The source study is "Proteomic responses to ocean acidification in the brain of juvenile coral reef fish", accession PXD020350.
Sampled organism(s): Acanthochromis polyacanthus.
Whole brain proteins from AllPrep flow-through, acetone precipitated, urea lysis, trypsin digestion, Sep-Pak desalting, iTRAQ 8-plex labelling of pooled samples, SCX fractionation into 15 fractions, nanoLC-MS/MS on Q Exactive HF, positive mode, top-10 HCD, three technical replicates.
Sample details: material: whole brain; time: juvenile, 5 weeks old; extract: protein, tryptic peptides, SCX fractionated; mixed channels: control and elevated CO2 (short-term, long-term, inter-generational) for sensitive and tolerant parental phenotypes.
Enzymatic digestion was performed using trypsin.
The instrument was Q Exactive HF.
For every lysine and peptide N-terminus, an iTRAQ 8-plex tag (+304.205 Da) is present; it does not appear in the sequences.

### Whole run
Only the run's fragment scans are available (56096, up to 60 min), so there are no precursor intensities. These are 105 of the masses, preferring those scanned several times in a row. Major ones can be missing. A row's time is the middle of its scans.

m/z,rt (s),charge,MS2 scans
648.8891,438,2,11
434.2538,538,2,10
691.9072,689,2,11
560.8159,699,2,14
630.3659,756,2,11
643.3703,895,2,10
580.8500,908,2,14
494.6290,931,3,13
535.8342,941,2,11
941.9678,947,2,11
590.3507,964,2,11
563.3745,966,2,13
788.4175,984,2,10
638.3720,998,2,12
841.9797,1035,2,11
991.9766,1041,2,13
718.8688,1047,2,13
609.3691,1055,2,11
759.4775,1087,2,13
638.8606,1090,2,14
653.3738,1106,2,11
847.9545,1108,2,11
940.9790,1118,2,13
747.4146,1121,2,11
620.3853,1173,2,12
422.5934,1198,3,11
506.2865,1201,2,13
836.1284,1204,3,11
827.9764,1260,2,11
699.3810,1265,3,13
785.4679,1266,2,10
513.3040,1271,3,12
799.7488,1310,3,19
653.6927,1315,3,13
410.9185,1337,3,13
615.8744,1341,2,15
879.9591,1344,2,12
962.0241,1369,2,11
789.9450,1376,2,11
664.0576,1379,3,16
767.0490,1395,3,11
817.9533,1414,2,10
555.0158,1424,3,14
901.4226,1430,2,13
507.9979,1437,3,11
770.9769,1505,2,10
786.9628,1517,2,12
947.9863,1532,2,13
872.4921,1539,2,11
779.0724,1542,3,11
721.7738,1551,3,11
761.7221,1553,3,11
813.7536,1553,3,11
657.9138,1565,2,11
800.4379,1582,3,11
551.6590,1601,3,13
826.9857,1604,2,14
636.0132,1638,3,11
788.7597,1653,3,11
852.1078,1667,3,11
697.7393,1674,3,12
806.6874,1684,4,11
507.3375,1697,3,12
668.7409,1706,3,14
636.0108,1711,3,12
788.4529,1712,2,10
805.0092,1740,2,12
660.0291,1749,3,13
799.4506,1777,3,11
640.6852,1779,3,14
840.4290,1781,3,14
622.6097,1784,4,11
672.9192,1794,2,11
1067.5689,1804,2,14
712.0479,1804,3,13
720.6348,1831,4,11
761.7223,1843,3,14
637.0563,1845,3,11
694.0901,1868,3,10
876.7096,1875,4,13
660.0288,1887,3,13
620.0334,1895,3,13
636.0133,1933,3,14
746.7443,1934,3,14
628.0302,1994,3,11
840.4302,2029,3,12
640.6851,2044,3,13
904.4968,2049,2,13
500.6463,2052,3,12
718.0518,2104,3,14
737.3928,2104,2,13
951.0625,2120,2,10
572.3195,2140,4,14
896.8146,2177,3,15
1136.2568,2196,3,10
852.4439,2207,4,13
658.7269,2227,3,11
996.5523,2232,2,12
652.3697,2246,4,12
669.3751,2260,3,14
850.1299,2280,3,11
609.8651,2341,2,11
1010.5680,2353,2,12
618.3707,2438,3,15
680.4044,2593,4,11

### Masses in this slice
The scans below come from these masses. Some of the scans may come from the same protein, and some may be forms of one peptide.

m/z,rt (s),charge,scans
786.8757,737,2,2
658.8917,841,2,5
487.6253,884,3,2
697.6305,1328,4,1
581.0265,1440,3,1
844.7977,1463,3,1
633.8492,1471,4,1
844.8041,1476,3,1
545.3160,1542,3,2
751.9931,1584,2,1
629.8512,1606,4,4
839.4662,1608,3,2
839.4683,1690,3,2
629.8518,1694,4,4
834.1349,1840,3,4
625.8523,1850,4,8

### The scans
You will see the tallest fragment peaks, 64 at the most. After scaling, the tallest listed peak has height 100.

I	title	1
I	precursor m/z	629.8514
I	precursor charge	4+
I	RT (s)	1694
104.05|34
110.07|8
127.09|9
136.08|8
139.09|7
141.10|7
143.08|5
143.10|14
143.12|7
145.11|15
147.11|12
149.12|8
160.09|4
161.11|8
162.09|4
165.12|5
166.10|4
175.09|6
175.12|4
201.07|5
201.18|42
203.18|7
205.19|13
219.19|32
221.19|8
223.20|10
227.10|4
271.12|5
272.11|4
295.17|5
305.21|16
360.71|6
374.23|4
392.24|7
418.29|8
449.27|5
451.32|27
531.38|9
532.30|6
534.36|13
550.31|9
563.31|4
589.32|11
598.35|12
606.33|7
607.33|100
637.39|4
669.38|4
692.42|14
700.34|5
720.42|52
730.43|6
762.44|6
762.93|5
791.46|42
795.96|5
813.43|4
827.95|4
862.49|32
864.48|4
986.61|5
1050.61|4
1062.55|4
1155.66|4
Ions assigned:
451.32  y1
598.35  y2
1050.61  y6
669.38  y8(2+)
762.44  y10(2+)
827.95  y11(2+)
392.24  b1
449.27  b2
550.31  b3
607.33  b4
720.42  b5
791.46  b6
862.49  b7
534.36  y2-CH4SO
637.39  y8-CH4SO(2+)
730.43  y10-CH4SO(2+)
795.96  y11-CH4SO(2+)
532.30  b3-H2O
589.32  b4-H2O
1062.55  b9-H2O
692.42  a5
143.08  int(AA)
227.10  int(PE)
104.05  imm M
305.21  cleaved tag
Potential peptides:
1. SGTGIAAMSVMRPELIM[Oxidation]K - 99%
From: V-type proton ATPase proteolipid subunit (A0A3Q1HU65)

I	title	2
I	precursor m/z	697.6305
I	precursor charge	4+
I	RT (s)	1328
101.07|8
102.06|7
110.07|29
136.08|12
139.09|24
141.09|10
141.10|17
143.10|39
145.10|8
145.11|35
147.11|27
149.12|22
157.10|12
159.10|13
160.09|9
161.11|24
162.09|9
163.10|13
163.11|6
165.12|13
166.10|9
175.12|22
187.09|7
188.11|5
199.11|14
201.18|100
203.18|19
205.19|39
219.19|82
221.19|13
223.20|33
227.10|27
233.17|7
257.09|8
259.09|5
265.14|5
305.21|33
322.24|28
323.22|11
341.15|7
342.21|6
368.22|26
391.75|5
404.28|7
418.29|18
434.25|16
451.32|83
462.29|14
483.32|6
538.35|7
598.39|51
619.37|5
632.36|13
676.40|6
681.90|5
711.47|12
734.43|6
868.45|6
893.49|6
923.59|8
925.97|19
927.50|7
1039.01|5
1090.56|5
Ions assigned:
451.32  y1
598.39  y2
711.47  y3
434.25  b1
923.59  b3
462.29  b3(2+)
632.36  b6(2+)
681.90  b7(2+)
868.45  b10(2+)
925.97  b11(2+)
1039.01  b13(2+)
341.15  int(PQD)
101.07  imm Q
102.06  imm E
305.21  cleaved tag
Potential peptides:
1. EGKPQDVEEDDPELFK - 90%
From: DnaJ homolog subfamily C member 8 (A0A3Q1EL44)

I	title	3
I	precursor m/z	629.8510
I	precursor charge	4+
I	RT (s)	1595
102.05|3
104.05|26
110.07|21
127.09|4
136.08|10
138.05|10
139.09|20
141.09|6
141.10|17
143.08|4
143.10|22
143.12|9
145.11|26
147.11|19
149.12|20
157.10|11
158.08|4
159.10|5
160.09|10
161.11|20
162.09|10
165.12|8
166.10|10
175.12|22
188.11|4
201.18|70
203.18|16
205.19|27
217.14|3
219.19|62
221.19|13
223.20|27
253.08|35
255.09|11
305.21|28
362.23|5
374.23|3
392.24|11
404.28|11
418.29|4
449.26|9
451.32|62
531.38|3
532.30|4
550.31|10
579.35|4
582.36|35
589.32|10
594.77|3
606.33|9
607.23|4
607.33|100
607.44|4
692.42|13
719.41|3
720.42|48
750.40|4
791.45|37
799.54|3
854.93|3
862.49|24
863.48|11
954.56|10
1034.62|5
The same precursor as scan 1, but 2 min earlier. A modification may sit on another residue here, which would move the fragments between the two sites. Shared peaks include that scan's b1, b2, b3, b4, b5, b6, b7 and y1.
Ions assigned:
451.32  y1
582.36  y2
1034.62  y6
863.48  y12(2+)
392.24  b1
449.26  b2
550.31  b3
607.33  b4
720.42  b5
791.45  b6
862.49  b7
854.93  b14(2+)
532.30  b3-H2O
589.32  b4-H2O
692.42  a5
102.05  imm E
104.05  imm M
305.21  cleaved tag
Potential peptides:
1. SGTGIAAMSVM[Oxidation]RPELIMK - 50%
2. SGTGIAAM[Oxidation]SVMRPELIMK - 45%
Positional isomers that this scan does not fully resolve.
From: V-type proton ATPase proteolipid subunit (A0A3Q1HU65)

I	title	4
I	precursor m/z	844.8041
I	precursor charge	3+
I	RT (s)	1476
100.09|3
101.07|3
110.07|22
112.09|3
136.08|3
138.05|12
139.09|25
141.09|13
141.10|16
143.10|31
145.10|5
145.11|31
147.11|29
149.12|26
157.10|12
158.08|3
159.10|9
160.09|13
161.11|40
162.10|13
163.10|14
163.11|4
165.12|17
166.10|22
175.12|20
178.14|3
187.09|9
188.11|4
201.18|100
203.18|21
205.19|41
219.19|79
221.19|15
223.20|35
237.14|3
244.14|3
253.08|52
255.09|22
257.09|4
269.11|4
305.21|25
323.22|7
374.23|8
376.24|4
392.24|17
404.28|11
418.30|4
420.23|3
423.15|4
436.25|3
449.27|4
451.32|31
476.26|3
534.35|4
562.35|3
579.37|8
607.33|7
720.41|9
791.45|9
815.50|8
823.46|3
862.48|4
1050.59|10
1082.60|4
Ions assigned:
451.32  y1
1050.59  y6
392.24  b1
449.27  b2
607.33  b4
720.41  b5
791.45  b6
862.48  b7
534.35  y2-CH4SO
823.46  precursor-CH4SO(3+)
112.09  imm R-NH3
305.21  cleaved tag
Potential peptides:
1. SGTGIAAM[Oxidation]SVMRPELIM[Oxidation]K - 40%
2. SGTGIAAMSVM[Oxidation]RPELIM[Oxidation]K - 35%
3. SGTGIAAM[Oxidation]SVM[Oxidation]RPELIMK - 15%
Positional isomers that this scan does not fully resolve.
From: V-type proton ATPase proteolipid subunit (A0A3Q1HU65)

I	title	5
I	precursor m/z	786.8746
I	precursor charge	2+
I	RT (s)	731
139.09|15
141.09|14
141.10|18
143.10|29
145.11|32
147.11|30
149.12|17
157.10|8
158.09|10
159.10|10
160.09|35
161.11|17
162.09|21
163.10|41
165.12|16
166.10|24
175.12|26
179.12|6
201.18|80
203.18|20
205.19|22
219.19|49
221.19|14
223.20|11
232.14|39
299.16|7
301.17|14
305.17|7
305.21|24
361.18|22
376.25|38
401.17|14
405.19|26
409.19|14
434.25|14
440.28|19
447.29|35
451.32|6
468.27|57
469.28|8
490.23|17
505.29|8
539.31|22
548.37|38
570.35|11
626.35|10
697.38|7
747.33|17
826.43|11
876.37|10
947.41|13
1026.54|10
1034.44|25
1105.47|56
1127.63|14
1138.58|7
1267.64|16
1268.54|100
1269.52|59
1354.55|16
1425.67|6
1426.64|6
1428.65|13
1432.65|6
Ions assigned:
175.12  y1
232.14  y2
361.18  y3
490.23  y4
747.33  y6
876.37  y7
947.41  y8
1034.44  y9
1105.47  y10
468.27  b1
539.31  b2
626.35  b3
697.38  b4
826.43  b5
158.09  y1-NH3
440.28  a1
305.21  cleaved tag
Potential peptides:
1. YASAEQEEEGR - 99%
From: palmitoyl-CoA hydrolase (A0A3Q1FG19)

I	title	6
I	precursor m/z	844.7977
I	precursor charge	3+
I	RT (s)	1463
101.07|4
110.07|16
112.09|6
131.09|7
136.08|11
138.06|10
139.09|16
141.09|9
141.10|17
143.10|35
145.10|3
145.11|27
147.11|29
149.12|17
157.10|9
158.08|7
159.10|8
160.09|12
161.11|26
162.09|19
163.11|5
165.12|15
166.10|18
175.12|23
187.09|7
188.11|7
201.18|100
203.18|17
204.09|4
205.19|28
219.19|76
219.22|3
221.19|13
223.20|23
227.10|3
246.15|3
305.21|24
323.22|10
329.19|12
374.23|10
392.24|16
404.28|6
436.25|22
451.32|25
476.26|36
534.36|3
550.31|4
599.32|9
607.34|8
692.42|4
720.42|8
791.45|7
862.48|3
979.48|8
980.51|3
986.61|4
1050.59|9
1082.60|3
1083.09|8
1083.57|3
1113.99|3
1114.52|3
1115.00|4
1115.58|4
Ions assigned:
451.32  y1
1050.59  y6
392.24  b1
550.31  b3
607.34  b4
720.42  b5
791.45  b6
862.48  b7
986.61  y6-CH4SO
305.21  cleaved tag
Potential peptides:
1. SGTGIAAM[Oxidation]SVMRPELIM[Oxidation]K - 45%
2. SGTGIAAMSVM[Oxidation]RPELIM[Oxidation]K - 40%
Positional isomers that this scan does not fully resolve.
From: V-type proton ATPase proteolipid subunit (A0A3Q1HU65)

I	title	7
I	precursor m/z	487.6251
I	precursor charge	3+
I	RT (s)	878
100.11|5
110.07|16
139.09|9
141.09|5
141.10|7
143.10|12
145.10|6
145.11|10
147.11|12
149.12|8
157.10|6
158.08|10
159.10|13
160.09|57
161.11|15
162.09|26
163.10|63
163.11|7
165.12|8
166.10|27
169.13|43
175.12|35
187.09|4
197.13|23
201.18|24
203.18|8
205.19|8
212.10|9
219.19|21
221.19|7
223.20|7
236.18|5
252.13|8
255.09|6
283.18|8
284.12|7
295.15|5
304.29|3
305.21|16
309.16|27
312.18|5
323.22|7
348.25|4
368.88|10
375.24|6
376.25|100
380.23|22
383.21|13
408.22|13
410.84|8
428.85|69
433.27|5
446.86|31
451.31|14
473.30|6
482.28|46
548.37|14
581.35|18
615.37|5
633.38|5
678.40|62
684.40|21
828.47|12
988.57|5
Ions assigned:
175.12  y1
312.18  y2
383.21  y3
482.28  y4
581.35  y5
678.40  y6
988.57  y10
376.25  b1
473.30  b2
684.40  b5
295.15  y2-NH3
348.25  a1
212.10  int(PGG)
252.13  int(PPG)
309.16  int(PPGG)
408.22  int(PPGGV)
110.07  imm H
305.21  cleaved tag
Potential peptides:
1. APPGGVPVVAHR - 99%
From: Glycerophosphodiester phosphodiesterase 1 (A0A3Q1FGG6)

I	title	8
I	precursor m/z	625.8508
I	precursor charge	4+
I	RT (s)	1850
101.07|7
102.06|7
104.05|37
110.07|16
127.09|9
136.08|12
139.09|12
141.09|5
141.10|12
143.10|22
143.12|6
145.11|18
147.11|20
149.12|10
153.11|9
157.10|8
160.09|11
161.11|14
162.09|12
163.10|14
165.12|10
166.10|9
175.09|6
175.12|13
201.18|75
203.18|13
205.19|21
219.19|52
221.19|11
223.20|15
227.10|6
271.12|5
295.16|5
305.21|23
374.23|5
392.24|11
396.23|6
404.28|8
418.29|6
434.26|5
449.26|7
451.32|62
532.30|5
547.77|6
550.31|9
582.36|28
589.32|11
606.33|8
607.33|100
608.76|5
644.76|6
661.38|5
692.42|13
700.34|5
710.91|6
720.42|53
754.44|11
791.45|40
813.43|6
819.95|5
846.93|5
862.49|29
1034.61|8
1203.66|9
Against scan 1, the neutral mass is about 16.00 Da lighter. The peaks in common include scan 1's b1, b2, b3, b4, b5, b6, b7 and y1. Moved by the same mass, divided by the ion's charge: scan 1's y2 to 582.36, y6 to 1034.61, y8(2+) to 661.38, y10(2+) to 754.44, y11(2+) to 819.95.
Ions assigned:
451.32  y1
582.36  y2
1034.61  y6
661.38  y8(2+)
710.91  y9(2+)
754.44  y10(2+)
819.95  y11(2+)
392.24  b1
449.26  b2
550.31  b3
607.33  b4
720.42  b5
791.45  b6
862.49  b7
846.93  b14(2+)
532.30  b3-H2O
589.32  b4-H2O
692.42  a5
227.10  int(PE)
102.06  imm E
104.05  imm M
305.21  cleaved tag
Potential peptides:
1. SGTGIAAMSVMRPELIMK - 99%
From: V-type proton ATPase proteolipid subunit (A0A3Q1HU65)

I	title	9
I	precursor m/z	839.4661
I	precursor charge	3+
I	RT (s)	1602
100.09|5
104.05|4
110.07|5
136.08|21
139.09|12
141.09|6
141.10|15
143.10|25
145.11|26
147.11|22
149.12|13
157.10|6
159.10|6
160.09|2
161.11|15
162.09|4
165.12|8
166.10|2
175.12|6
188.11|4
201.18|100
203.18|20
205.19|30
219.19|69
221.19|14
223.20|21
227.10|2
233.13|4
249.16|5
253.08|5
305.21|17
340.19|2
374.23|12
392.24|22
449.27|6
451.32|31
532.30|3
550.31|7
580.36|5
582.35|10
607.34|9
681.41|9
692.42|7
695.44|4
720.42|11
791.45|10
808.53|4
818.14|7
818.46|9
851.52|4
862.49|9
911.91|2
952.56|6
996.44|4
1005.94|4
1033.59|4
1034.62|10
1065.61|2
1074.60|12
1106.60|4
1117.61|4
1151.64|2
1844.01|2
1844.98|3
Same neutral mass as scan 1, at another charge, but 2 min earlier. A modification may sit on another residue here, which would move the fragments between the two sites. Shared peaks include scan 1's b1, b2, b3, b4, b5, b6, b7 and y1.
Ions assigned:
451.32  y1
582.35  y2
695.44  y3
808.53  y4
1034.62  y6
392.24  b1
449.27  b2
550.31  b3
607.34  b4
720.42  b5
791.45  b6
862.49  b7
532.30  b3-H2O
692.42  a5
104.05  imm M
305.21  cleaved tag
Potential peptides:
1. SGTGIAAM[Oxidation]SVMRPELIMK - 50%
2. SGTGIAAMSVM[Oxidation]RPELIMK - 50%
Positional isomers that this scan does not fully resolve.
From: V-type proton ATPase proteolipid subunit (A0A3Q1HU65)

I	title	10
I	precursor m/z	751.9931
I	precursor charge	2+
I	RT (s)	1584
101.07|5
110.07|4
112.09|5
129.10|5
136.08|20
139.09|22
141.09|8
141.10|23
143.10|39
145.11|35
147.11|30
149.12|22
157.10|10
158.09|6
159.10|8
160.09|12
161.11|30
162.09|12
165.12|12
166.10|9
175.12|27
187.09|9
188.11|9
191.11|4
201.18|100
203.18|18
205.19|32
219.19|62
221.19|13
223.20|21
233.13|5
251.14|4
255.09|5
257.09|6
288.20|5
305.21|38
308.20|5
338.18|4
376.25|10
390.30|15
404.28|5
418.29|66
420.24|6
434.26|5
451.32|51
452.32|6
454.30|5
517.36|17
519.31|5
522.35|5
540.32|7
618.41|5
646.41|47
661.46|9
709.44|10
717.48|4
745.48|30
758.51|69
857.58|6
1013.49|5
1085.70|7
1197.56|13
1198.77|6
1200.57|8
Ions assigned:
451.32  y1
661.46  y3
758.51  y4
857.58  y5
1085.70  y7
418.29  b1
517.36  b2
646.41  b3
745.48  b4
390.30  a1
618.41  a3
717.48  a4
308.20  int(PPI)
305.21  cleaved tag
Potential peptides:
1. IVEVPPIK - 99%
From: palmitoyl-CoA hydrolase (A0A3Q1FG19)

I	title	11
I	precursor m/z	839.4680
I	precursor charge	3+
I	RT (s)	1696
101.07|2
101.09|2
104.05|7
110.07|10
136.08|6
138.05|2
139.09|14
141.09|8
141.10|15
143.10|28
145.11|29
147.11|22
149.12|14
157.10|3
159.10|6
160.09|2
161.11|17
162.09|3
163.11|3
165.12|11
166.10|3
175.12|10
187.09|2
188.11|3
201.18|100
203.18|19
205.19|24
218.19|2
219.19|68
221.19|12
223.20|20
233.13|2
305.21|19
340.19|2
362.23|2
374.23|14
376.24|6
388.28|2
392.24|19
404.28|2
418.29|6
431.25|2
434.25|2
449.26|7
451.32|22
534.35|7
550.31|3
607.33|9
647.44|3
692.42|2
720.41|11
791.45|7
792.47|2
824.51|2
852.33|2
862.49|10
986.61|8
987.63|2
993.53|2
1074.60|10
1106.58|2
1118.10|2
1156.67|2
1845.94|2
Same neutral mass as scan 1, in a different charge state and at about the same time. The peaks in common include that scan's b1, b2, b3, b4, b5, b6, b7 and y1.
Ions assigned:
451.32  y1
824.51  y4
392.24  b1
449.26  b2
550.31  b3
607.33  b4
720.41  b5
791.45  b6
862.49  b7
993.53  b8
534.35  y2-CH4SO
647.44  y3-CH4SO
986.61  y6-CH4SO
431.25  b2-H2O
692.42  a5
104.05  imm M
305.21  cleaved tag
Potential peptides:
1. SGTGIAAMSVMRPELIM[Oxidation]K - 90%
2. SGTGIAAMSVM[Oxidation]RPELIMK - 5%
Positional isomers that this scan does not fully resolve.
From: V-type proton ATPase proteolipid subunit (A0A3Q1HU65)

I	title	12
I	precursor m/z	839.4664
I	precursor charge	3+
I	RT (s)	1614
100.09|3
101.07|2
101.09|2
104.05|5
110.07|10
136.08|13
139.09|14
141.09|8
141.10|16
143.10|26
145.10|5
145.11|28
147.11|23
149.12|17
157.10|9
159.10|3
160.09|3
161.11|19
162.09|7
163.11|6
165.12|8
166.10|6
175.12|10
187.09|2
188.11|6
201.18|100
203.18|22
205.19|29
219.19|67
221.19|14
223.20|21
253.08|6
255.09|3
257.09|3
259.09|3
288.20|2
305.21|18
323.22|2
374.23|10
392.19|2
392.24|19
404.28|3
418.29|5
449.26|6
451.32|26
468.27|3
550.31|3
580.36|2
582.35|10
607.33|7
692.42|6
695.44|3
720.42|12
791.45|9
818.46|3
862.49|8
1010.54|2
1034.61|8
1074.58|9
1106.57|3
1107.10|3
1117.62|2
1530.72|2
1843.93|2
The same neutral mass as scan 1, in a different charge state. A modification may sit on another residue here, which would move the fragments between the two sites. Shared peaks include that scan's b1, b2, b3, b4, b5, b6, b7 and y1.
Ions assigned:
451.32  y1
582.35  y2
695.44  y3
1034.61  y6
392.24  b1
449.26  b2
550.31  b3
607.33  b4
720.42  b5
791.45  b6
862.49  b7
692.42  a5
104.05  imm M
305.21  cleaved tag
Potential peptides:
1. SGTGIAAM[Oxidation]SVMRPELIMK - 50%
2. SGTGIAAMSVM[Oxidation]RPELIMK - 50%
Positional isomers that this scan does not fully resolve.
From: V-type proton ATPase proteolipid subunit (A0A3Q1HU65)

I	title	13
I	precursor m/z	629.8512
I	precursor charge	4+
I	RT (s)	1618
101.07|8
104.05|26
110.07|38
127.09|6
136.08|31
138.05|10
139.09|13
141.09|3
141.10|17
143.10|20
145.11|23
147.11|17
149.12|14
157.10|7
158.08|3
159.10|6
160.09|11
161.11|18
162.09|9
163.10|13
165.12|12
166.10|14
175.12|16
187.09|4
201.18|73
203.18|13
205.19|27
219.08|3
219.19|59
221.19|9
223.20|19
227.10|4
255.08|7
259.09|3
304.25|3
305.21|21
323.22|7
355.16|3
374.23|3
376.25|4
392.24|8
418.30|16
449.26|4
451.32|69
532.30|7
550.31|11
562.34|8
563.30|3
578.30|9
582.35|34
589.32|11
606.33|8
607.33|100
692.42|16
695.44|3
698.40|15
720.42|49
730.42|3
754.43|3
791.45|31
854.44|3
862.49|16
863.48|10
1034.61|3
The same precursor as scan 1. A modification may sit on another residue here, which would move the fragments between the two sites. The peaks in common include that scan's b1, b2, b3, b4, b5, b6, b7 and y1.
Ions assigned:
451.32  y1
582.35  y2
695.44  y3
1034.61  y6
754.43  y10(2+)
863.48  y12(2+)
392.24  b1
449.26  b2
550.31  b3
607.33  b4
720.42  b5
791.45  b6
862.49  b7
532.30  b3-H2O
589.32  b4-H2O
692.42  a5
104.05  imm M
305.21  cleaved tag
Potential peptides:
1. SGTGIAAM[Oxidation]SVMRPELIMK - 75%
2. SGTGIAAMSVM[Oxidation]RPELIMK - 25%
Positional isomers that this scan does not fully resolve.
From: V-type proton ATPase proteolipid subunit (A0A3Q1HU65)

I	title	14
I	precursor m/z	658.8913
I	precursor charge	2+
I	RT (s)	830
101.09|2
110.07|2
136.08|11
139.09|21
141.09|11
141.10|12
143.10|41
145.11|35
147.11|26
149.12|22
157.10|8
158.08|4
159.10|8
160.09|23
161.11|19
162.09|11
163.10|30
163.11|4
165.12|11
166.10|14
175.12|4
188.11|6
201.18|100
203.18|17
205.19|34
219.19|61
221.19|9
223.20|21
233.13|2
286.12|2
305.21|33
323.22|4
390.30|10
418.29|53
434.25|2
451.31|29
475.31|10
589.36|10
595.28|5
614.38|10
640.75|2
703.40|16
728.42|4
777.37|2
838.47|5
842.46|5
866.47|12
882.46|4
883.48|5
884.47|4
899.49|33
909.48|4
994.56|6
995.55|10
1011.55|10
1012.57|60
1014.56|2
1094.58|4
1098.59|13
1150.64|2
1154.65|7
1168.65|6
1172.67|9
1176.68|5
Ions assigned: nothing assigned
Potential peptides: no confident match

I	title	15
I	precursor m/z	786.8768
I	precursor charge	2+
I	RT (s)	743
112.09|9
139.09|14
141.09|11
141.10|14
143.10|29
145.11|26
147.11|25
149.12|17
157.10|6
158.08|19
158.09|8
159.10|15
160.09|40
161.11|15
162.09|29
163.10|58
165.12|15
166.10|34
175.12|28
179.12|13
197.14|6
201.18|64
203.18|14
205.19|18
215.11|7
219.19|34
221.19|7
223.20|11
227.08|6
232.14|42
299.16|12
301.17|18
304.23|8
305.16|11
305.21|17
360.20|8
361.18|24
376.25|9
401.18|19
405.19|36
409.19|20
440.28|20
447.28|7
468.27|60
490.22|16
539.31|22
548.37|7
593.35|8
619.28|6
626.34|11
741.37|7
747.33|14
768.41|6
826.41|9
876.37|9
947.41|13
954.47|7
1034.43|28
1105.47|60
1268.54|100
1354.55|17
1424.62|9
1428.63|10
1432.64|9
The same precursor as scan 5 and at about the same time. Recurring here: that scan's y2, y3, y4, y6, y7, y8, y9 and y10.
Ions assigned:
175.12  y1
232.14  y2
361.18  y3
490.22  y4
619.28  y5
747.33  y6
876.37  y7
947.41  y8
1034.43  y9
1105.47  y10
468.27  b1
539.31  b2
626.34  b3
826.41  b5
954.47  b6
158.09  y1-NH3
215.11  y2-NH3
440.28  a1
112.09  imm R-NH3
305.21  cleaved tag
Potential peptides:
1. YASAEQEEEGR - 99%
From: palmitoyl-CoA hydrolase (A0A3Q1FG19)

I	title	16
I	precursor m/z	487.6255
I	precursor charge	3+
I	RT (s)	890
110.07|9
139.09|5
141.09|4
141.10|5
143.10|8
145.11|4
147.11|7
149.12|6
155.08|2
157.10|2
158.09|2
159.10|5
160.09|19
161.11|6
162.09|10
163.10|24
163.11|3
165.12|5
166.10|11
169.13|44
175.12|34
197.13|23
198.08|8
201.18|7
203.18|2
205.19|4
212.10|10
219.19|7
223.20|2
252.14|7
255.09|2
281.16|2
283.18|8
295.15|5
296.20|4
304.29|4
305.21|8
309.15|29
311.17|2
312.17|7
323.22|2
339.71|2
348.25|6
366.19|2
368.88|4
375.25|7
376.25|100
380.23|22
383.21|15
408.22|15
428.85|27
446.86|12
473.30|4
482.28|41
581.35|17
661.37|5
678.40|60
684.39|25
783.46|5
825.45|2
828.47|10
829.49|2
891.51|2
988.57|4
Same precursor as scan 7 and at about the same time. Recurring here: scan 7's b5, y1, y2, y3, y4, y5, y6 and y10.
Ions assigned:
175.12  y1
312.17  y2
383.21  y3
482.28  y4
581.35  y5
678.40  y6
339.71  y6(2+)
891.51  y9
988.57  y10
376.25  b1
473.30  b2
684.39  b5
783.46  b6
158.09  y1-NH3
295.15  y2-NH3
366.19  y3-NH3
661.37  y6-NH3
348.25  a1
155.08  int(PG)
157.10  int(GV)
169.13  int(VP-CO)
197.13  int(VP)
212.10  int(PGG)
296.20  int(VPV)
309.15  int(PPGG)
311.17  int(PGGV)
408.22  int(PPGGV)
110.07  imm H
305.21  cleaved tag
Potential peptides:
1. APPGGVPVVAHR - 99%
From: Glycerophosphodiester phosphodiesterase 1 (A0A3Q1FGG6)

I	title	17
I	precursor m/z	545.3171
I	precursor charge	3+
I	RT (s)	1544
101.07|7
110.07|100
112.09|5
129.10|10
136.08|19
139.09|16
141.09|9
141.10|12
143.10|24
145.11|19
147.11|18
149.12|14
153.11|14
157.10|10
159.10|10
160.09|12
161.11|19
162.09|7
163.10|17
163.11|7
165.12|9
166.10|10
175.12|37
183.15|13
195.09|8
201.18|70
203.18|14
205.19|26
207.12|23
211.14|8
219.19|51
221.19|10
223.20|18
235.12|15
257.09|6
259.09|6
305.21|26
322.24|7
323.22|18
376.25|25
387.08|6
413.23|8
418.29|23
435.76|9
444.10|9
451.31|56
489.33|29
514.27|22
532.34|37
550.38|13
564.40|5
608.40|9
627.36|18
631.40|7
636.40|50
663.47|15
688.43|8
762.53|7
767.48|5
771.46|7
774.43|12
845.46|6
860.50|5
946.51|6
Ions assigned:
175.12  y1
413.23  y3
514.27  y4
627.36  y5
774.43  y6
845.46  y7
946.51  y8
418.29  b1
532.34  b2
631.40  b3
688.43  b4
860.50  b6
771.46  b5-H2O
110.07  imm H
112.09  imm R-NH3
305.21  cleaved tag
Potential peptides:
1. LNVGTAFLTTHR - 99%
From: Vacuolar protein-sorting-associated protein 36 (A0A3Q1EIN3)

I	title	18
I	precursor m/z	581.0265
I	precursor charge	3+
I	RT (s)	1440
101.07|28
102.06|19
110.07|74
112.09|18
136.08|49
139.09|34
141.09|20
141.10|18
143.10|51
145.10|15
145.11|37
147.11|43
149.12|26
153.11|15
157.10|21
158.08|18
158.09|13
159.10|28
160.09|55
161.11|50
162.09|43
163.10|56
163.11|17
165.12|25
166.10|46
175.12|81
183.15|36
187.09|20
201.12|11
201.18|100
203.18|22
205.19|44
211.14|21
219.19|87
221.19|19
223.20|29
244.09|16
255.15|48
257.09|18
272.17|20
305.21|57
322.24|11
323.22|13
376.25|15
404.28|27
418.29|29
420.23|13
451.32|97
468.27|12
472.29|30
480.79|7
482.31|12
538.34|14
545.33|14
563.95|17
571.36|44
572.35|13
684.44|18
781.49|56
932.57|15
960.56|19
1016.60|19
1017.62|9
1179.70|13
Ions assigned:
175.12  y1
272.17  y2
472.29  y4
571.36  y5
684.44  y6
781.49  y7
1179.70  y11
960.56  b6
480.79  b6(2+)
158.09  y1-NH3
255.15  y2-NH3
482.31  y9-H2O(2+)
545.33  b2-NH3
112.09  imm R-NH3
305.21  cleaved tag
Potential peptides:
1. TRPTSLPIVSLPR - 99%
From: Phosphodiesterase (A0A3Q1FLI2)

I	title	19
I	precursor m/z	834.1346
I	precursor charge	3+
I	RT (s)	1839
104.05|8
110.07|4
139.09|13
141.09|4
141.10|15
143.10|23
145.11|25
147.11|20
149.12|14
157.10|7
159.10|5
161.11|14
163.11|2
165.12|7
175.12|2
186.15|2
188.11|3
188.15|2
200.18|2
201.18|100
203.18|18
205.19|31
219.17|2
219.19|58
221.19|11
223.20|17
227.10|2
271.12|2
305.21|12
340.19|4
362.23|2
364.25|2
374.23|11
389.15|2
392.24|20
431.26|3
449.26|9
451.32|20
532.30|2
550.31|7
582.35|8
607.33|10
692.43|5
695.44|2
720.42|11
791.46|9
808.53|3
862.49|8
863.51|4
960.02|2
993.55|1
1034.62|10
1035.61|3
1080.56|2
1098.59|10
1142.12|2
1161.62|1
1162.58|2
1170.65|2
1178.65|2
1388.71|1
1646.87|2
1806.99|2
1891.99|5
The same neutral mass as scan 8, in a different charge state and at about the same time. The peaks in common include that scan's b3, b4, b5, b6, b7, y1, y2 and y6.
Ions assigned:
451.32  y1
582.35  y2
695.44  y3
808.53  y4
1034.62  y6
392.24  b1
449.26  b2
550.31  b3
607.33  b4
720.42  b5
791.46  b6
862.49  b7
1080.56  b9
960.02  b16(2+)
431.26  b2-H2O
532.30  b3-H2O
1161.62  b10-H2O
364.25  a1
692.43  a5
340.19  int(PEL)
104.05  imm M
305.21  cleaved tag
Potential peptides:
1. SGTGIAAMSVMRPELIMK - 99%
From: V-type proton ATPase proteolipid subunit (A0A3Q1HU65)

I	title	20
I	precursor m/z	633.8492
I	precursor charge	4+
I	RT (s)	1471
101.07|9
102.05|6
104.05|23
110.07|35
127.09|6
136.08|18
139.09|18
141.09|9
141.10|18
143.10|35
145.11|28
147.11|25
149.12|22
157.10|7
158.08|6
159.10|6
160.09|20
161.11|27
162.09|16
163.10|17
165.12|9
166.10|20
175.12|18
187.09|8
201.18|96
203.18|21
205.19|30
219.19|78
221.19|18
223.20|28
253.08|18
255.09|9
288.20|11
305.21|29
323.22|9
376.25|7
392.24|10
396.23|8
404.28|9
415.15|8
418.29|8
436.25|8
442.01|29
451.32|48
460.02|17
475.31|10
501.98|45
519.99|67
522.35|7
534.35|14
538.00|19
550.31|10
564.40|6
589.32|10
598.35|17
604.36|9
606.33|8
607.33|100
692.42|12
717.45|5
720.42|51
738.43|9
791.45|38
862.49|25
Relative to scan 11, this peptide measures about 15.99 Da heavier. Shared peaks include that scan's b1, b3, b4, b5, b6, b7 and y1.
Ions assigned:
451.32  y1
598.35  y2
392.24  b1
550.31  b3
607.33  b4
720.42  b5
791.45  b6
862.49  b7
534.35  y2-CH4SO
589.32  b4-H2O
692.42  a5
102.05  imm E
104.05  imm M
305.21  cleaved tag
Potential peptides:
1. SGTGIAAMSVM[Oxidation]RPELIM[Oxidation]K - 50%
2. SGTGIAAM[Oxidation]SVMRPELIM[Oxidation]K - 40%
Positional isomers that this scan does not fully resolve.
From: V-type proton ATPase proteolipid subunit (A0A3Q1HU65)

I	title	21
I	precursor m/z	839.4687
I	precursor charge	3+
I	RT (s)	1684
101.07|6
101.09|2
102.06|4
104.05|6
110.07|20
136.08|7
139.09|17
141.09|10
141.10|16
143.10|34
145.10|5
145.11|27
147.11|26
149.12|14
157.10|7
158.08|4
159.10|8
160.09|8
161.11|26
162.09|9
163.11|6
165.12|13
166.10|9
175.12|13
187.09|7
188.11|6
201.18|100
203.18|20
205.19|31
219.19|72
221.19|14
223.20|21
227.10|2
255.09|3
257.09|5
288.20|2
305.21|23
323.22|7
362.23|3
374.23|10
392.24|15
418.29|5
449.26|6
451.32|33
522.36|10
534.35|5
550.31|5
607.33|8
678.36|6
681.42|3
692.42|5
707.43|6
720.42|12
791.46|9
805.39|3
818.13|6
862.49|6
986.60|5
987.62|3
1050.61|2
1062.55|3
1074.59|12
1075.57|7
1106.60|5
Same precursor as scan 11 and at about the same time. The peaks in common include scan 11's b1, b2, b3, b4, b5, b7 and y1.
Ions assigned:
451.32  y1
1050.61  y6
392.24  b1
449.26  b2
550.31  b3
607.33  b4
720.42  b5
862.49  b7
534.35  y2-CH4SO
1062.55  b9-H2O
692.42  a5
818.13  precursor-CH4SO(3+)
102.06  imm E
104.05  imm M
305.21  cleaved tag
Potential peptides:
1. SGTGIAAMSVMRPELIM[Oxidation]K - 85%
From: V-type proton ATPase proteolipid subunit (A0A3Q1HU65)

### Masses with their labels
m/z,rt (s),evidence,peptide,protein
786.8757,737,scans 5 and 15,YASAEQEEEGR,palmitoyl-CoA hydrolase (A0A3Q1FG19)
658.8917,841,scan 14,unlabelled,-
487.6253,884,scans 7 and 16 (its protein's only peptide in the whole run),APPGGVPVVAHR,Glycerophosphodiester phosphodiesterase 1 (A0A3Q1FGG6) (rests on one peptide)
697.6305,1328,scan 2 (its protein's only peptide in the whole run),EGKPQDVEEDDPELFK,DnaJ homolog subfamily C member 8 (A0A3Q1EL44) (rests on one peptide)
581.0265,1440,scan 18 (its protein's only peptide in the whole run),TRPTSLPIVSLPR,Phosphodiesterase (A0A3Q1FLI2) (rests on one peptide)
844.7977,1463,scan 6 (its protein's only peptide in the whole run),SGTGIAAM[Oxidation]SVMRPELIM[Oxidation]K (site uncertain),V-type proton ATPase proteolipid subunit (A0A3Q1HU65) (rests on one peptide)
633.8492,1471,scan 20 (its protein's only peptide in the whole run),SGTGIAAMSVM[Oxidation]RPELIM[Oxidation]K (site uncertain),V-type proton ATPase proteolipid subunit (A0A3Q1HU65) (rests on one peptide)
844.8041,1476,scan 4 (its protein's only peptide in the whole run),SGTGIAAM[Oxidation]SVMRPELIM[Oxidation]K (site uncertain),V-type proton ATPase proteolipid subunit (A0A3Q1HU65) (rests on one peptide)
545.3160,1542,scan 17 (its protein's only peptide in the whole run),LNVGTAFLTTHR,Vacuolar protein-sorting-associated protein 36 (A0A3Q1EIN3) (rests on one peptide)
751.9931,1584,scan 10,IVEVPPIK,palmitoyl-CoA hydrolase (A0A3Q1FG19)
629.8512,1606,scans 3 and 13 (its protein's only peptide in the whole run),SGTGIAAM[Oxidation]SVMRPELIMK (site uncertain),V-type proton ATPase proteolipid subunit (A0A3Q1HU65) (rests on one peptide)
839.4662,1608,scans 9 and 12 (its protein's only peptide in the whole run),SGTGIAAM[Oxidation]SVMRPELIMK (site uncertain),V-type proton ATPase proteolipid subunit (A0A3Q1HU65) (rests on one peptide)
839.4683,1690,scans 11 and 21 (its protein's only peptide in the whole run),SGTGIAAMSVMRPELIM[Oxidation]K (site uncertain),V-type proton ATPase proteolipid subunit (A0A3Q1HU65) (rests on one peptide)
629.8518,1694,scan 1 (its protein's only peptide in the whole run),SGTGIAAMSVMRPELIM[Oxidation]K,V-type proton ATPase proteolipid subunit (A0A3Q1HU65) (rests on one peptide)
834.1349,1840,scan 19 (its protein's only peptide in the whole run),SGTGIAAMSVMRPELIMK,V-type proton ATPase proteolipid subunit (A0A3Q1HU65) (rests on one peptide)
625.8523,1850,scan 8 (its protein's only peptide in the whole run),SGTGIAAMSVMRPELIMK,V-type proton ATPase proteolipid subunit (A0A3Q1HU65) (rests on one peptide)

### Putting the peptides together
- Scans 5, 10 and 15: 2 peptides of palmitoyl-CoA hydrolase (A0A3Q1FG19). These scans cover residues 137-155 of its 344 residues.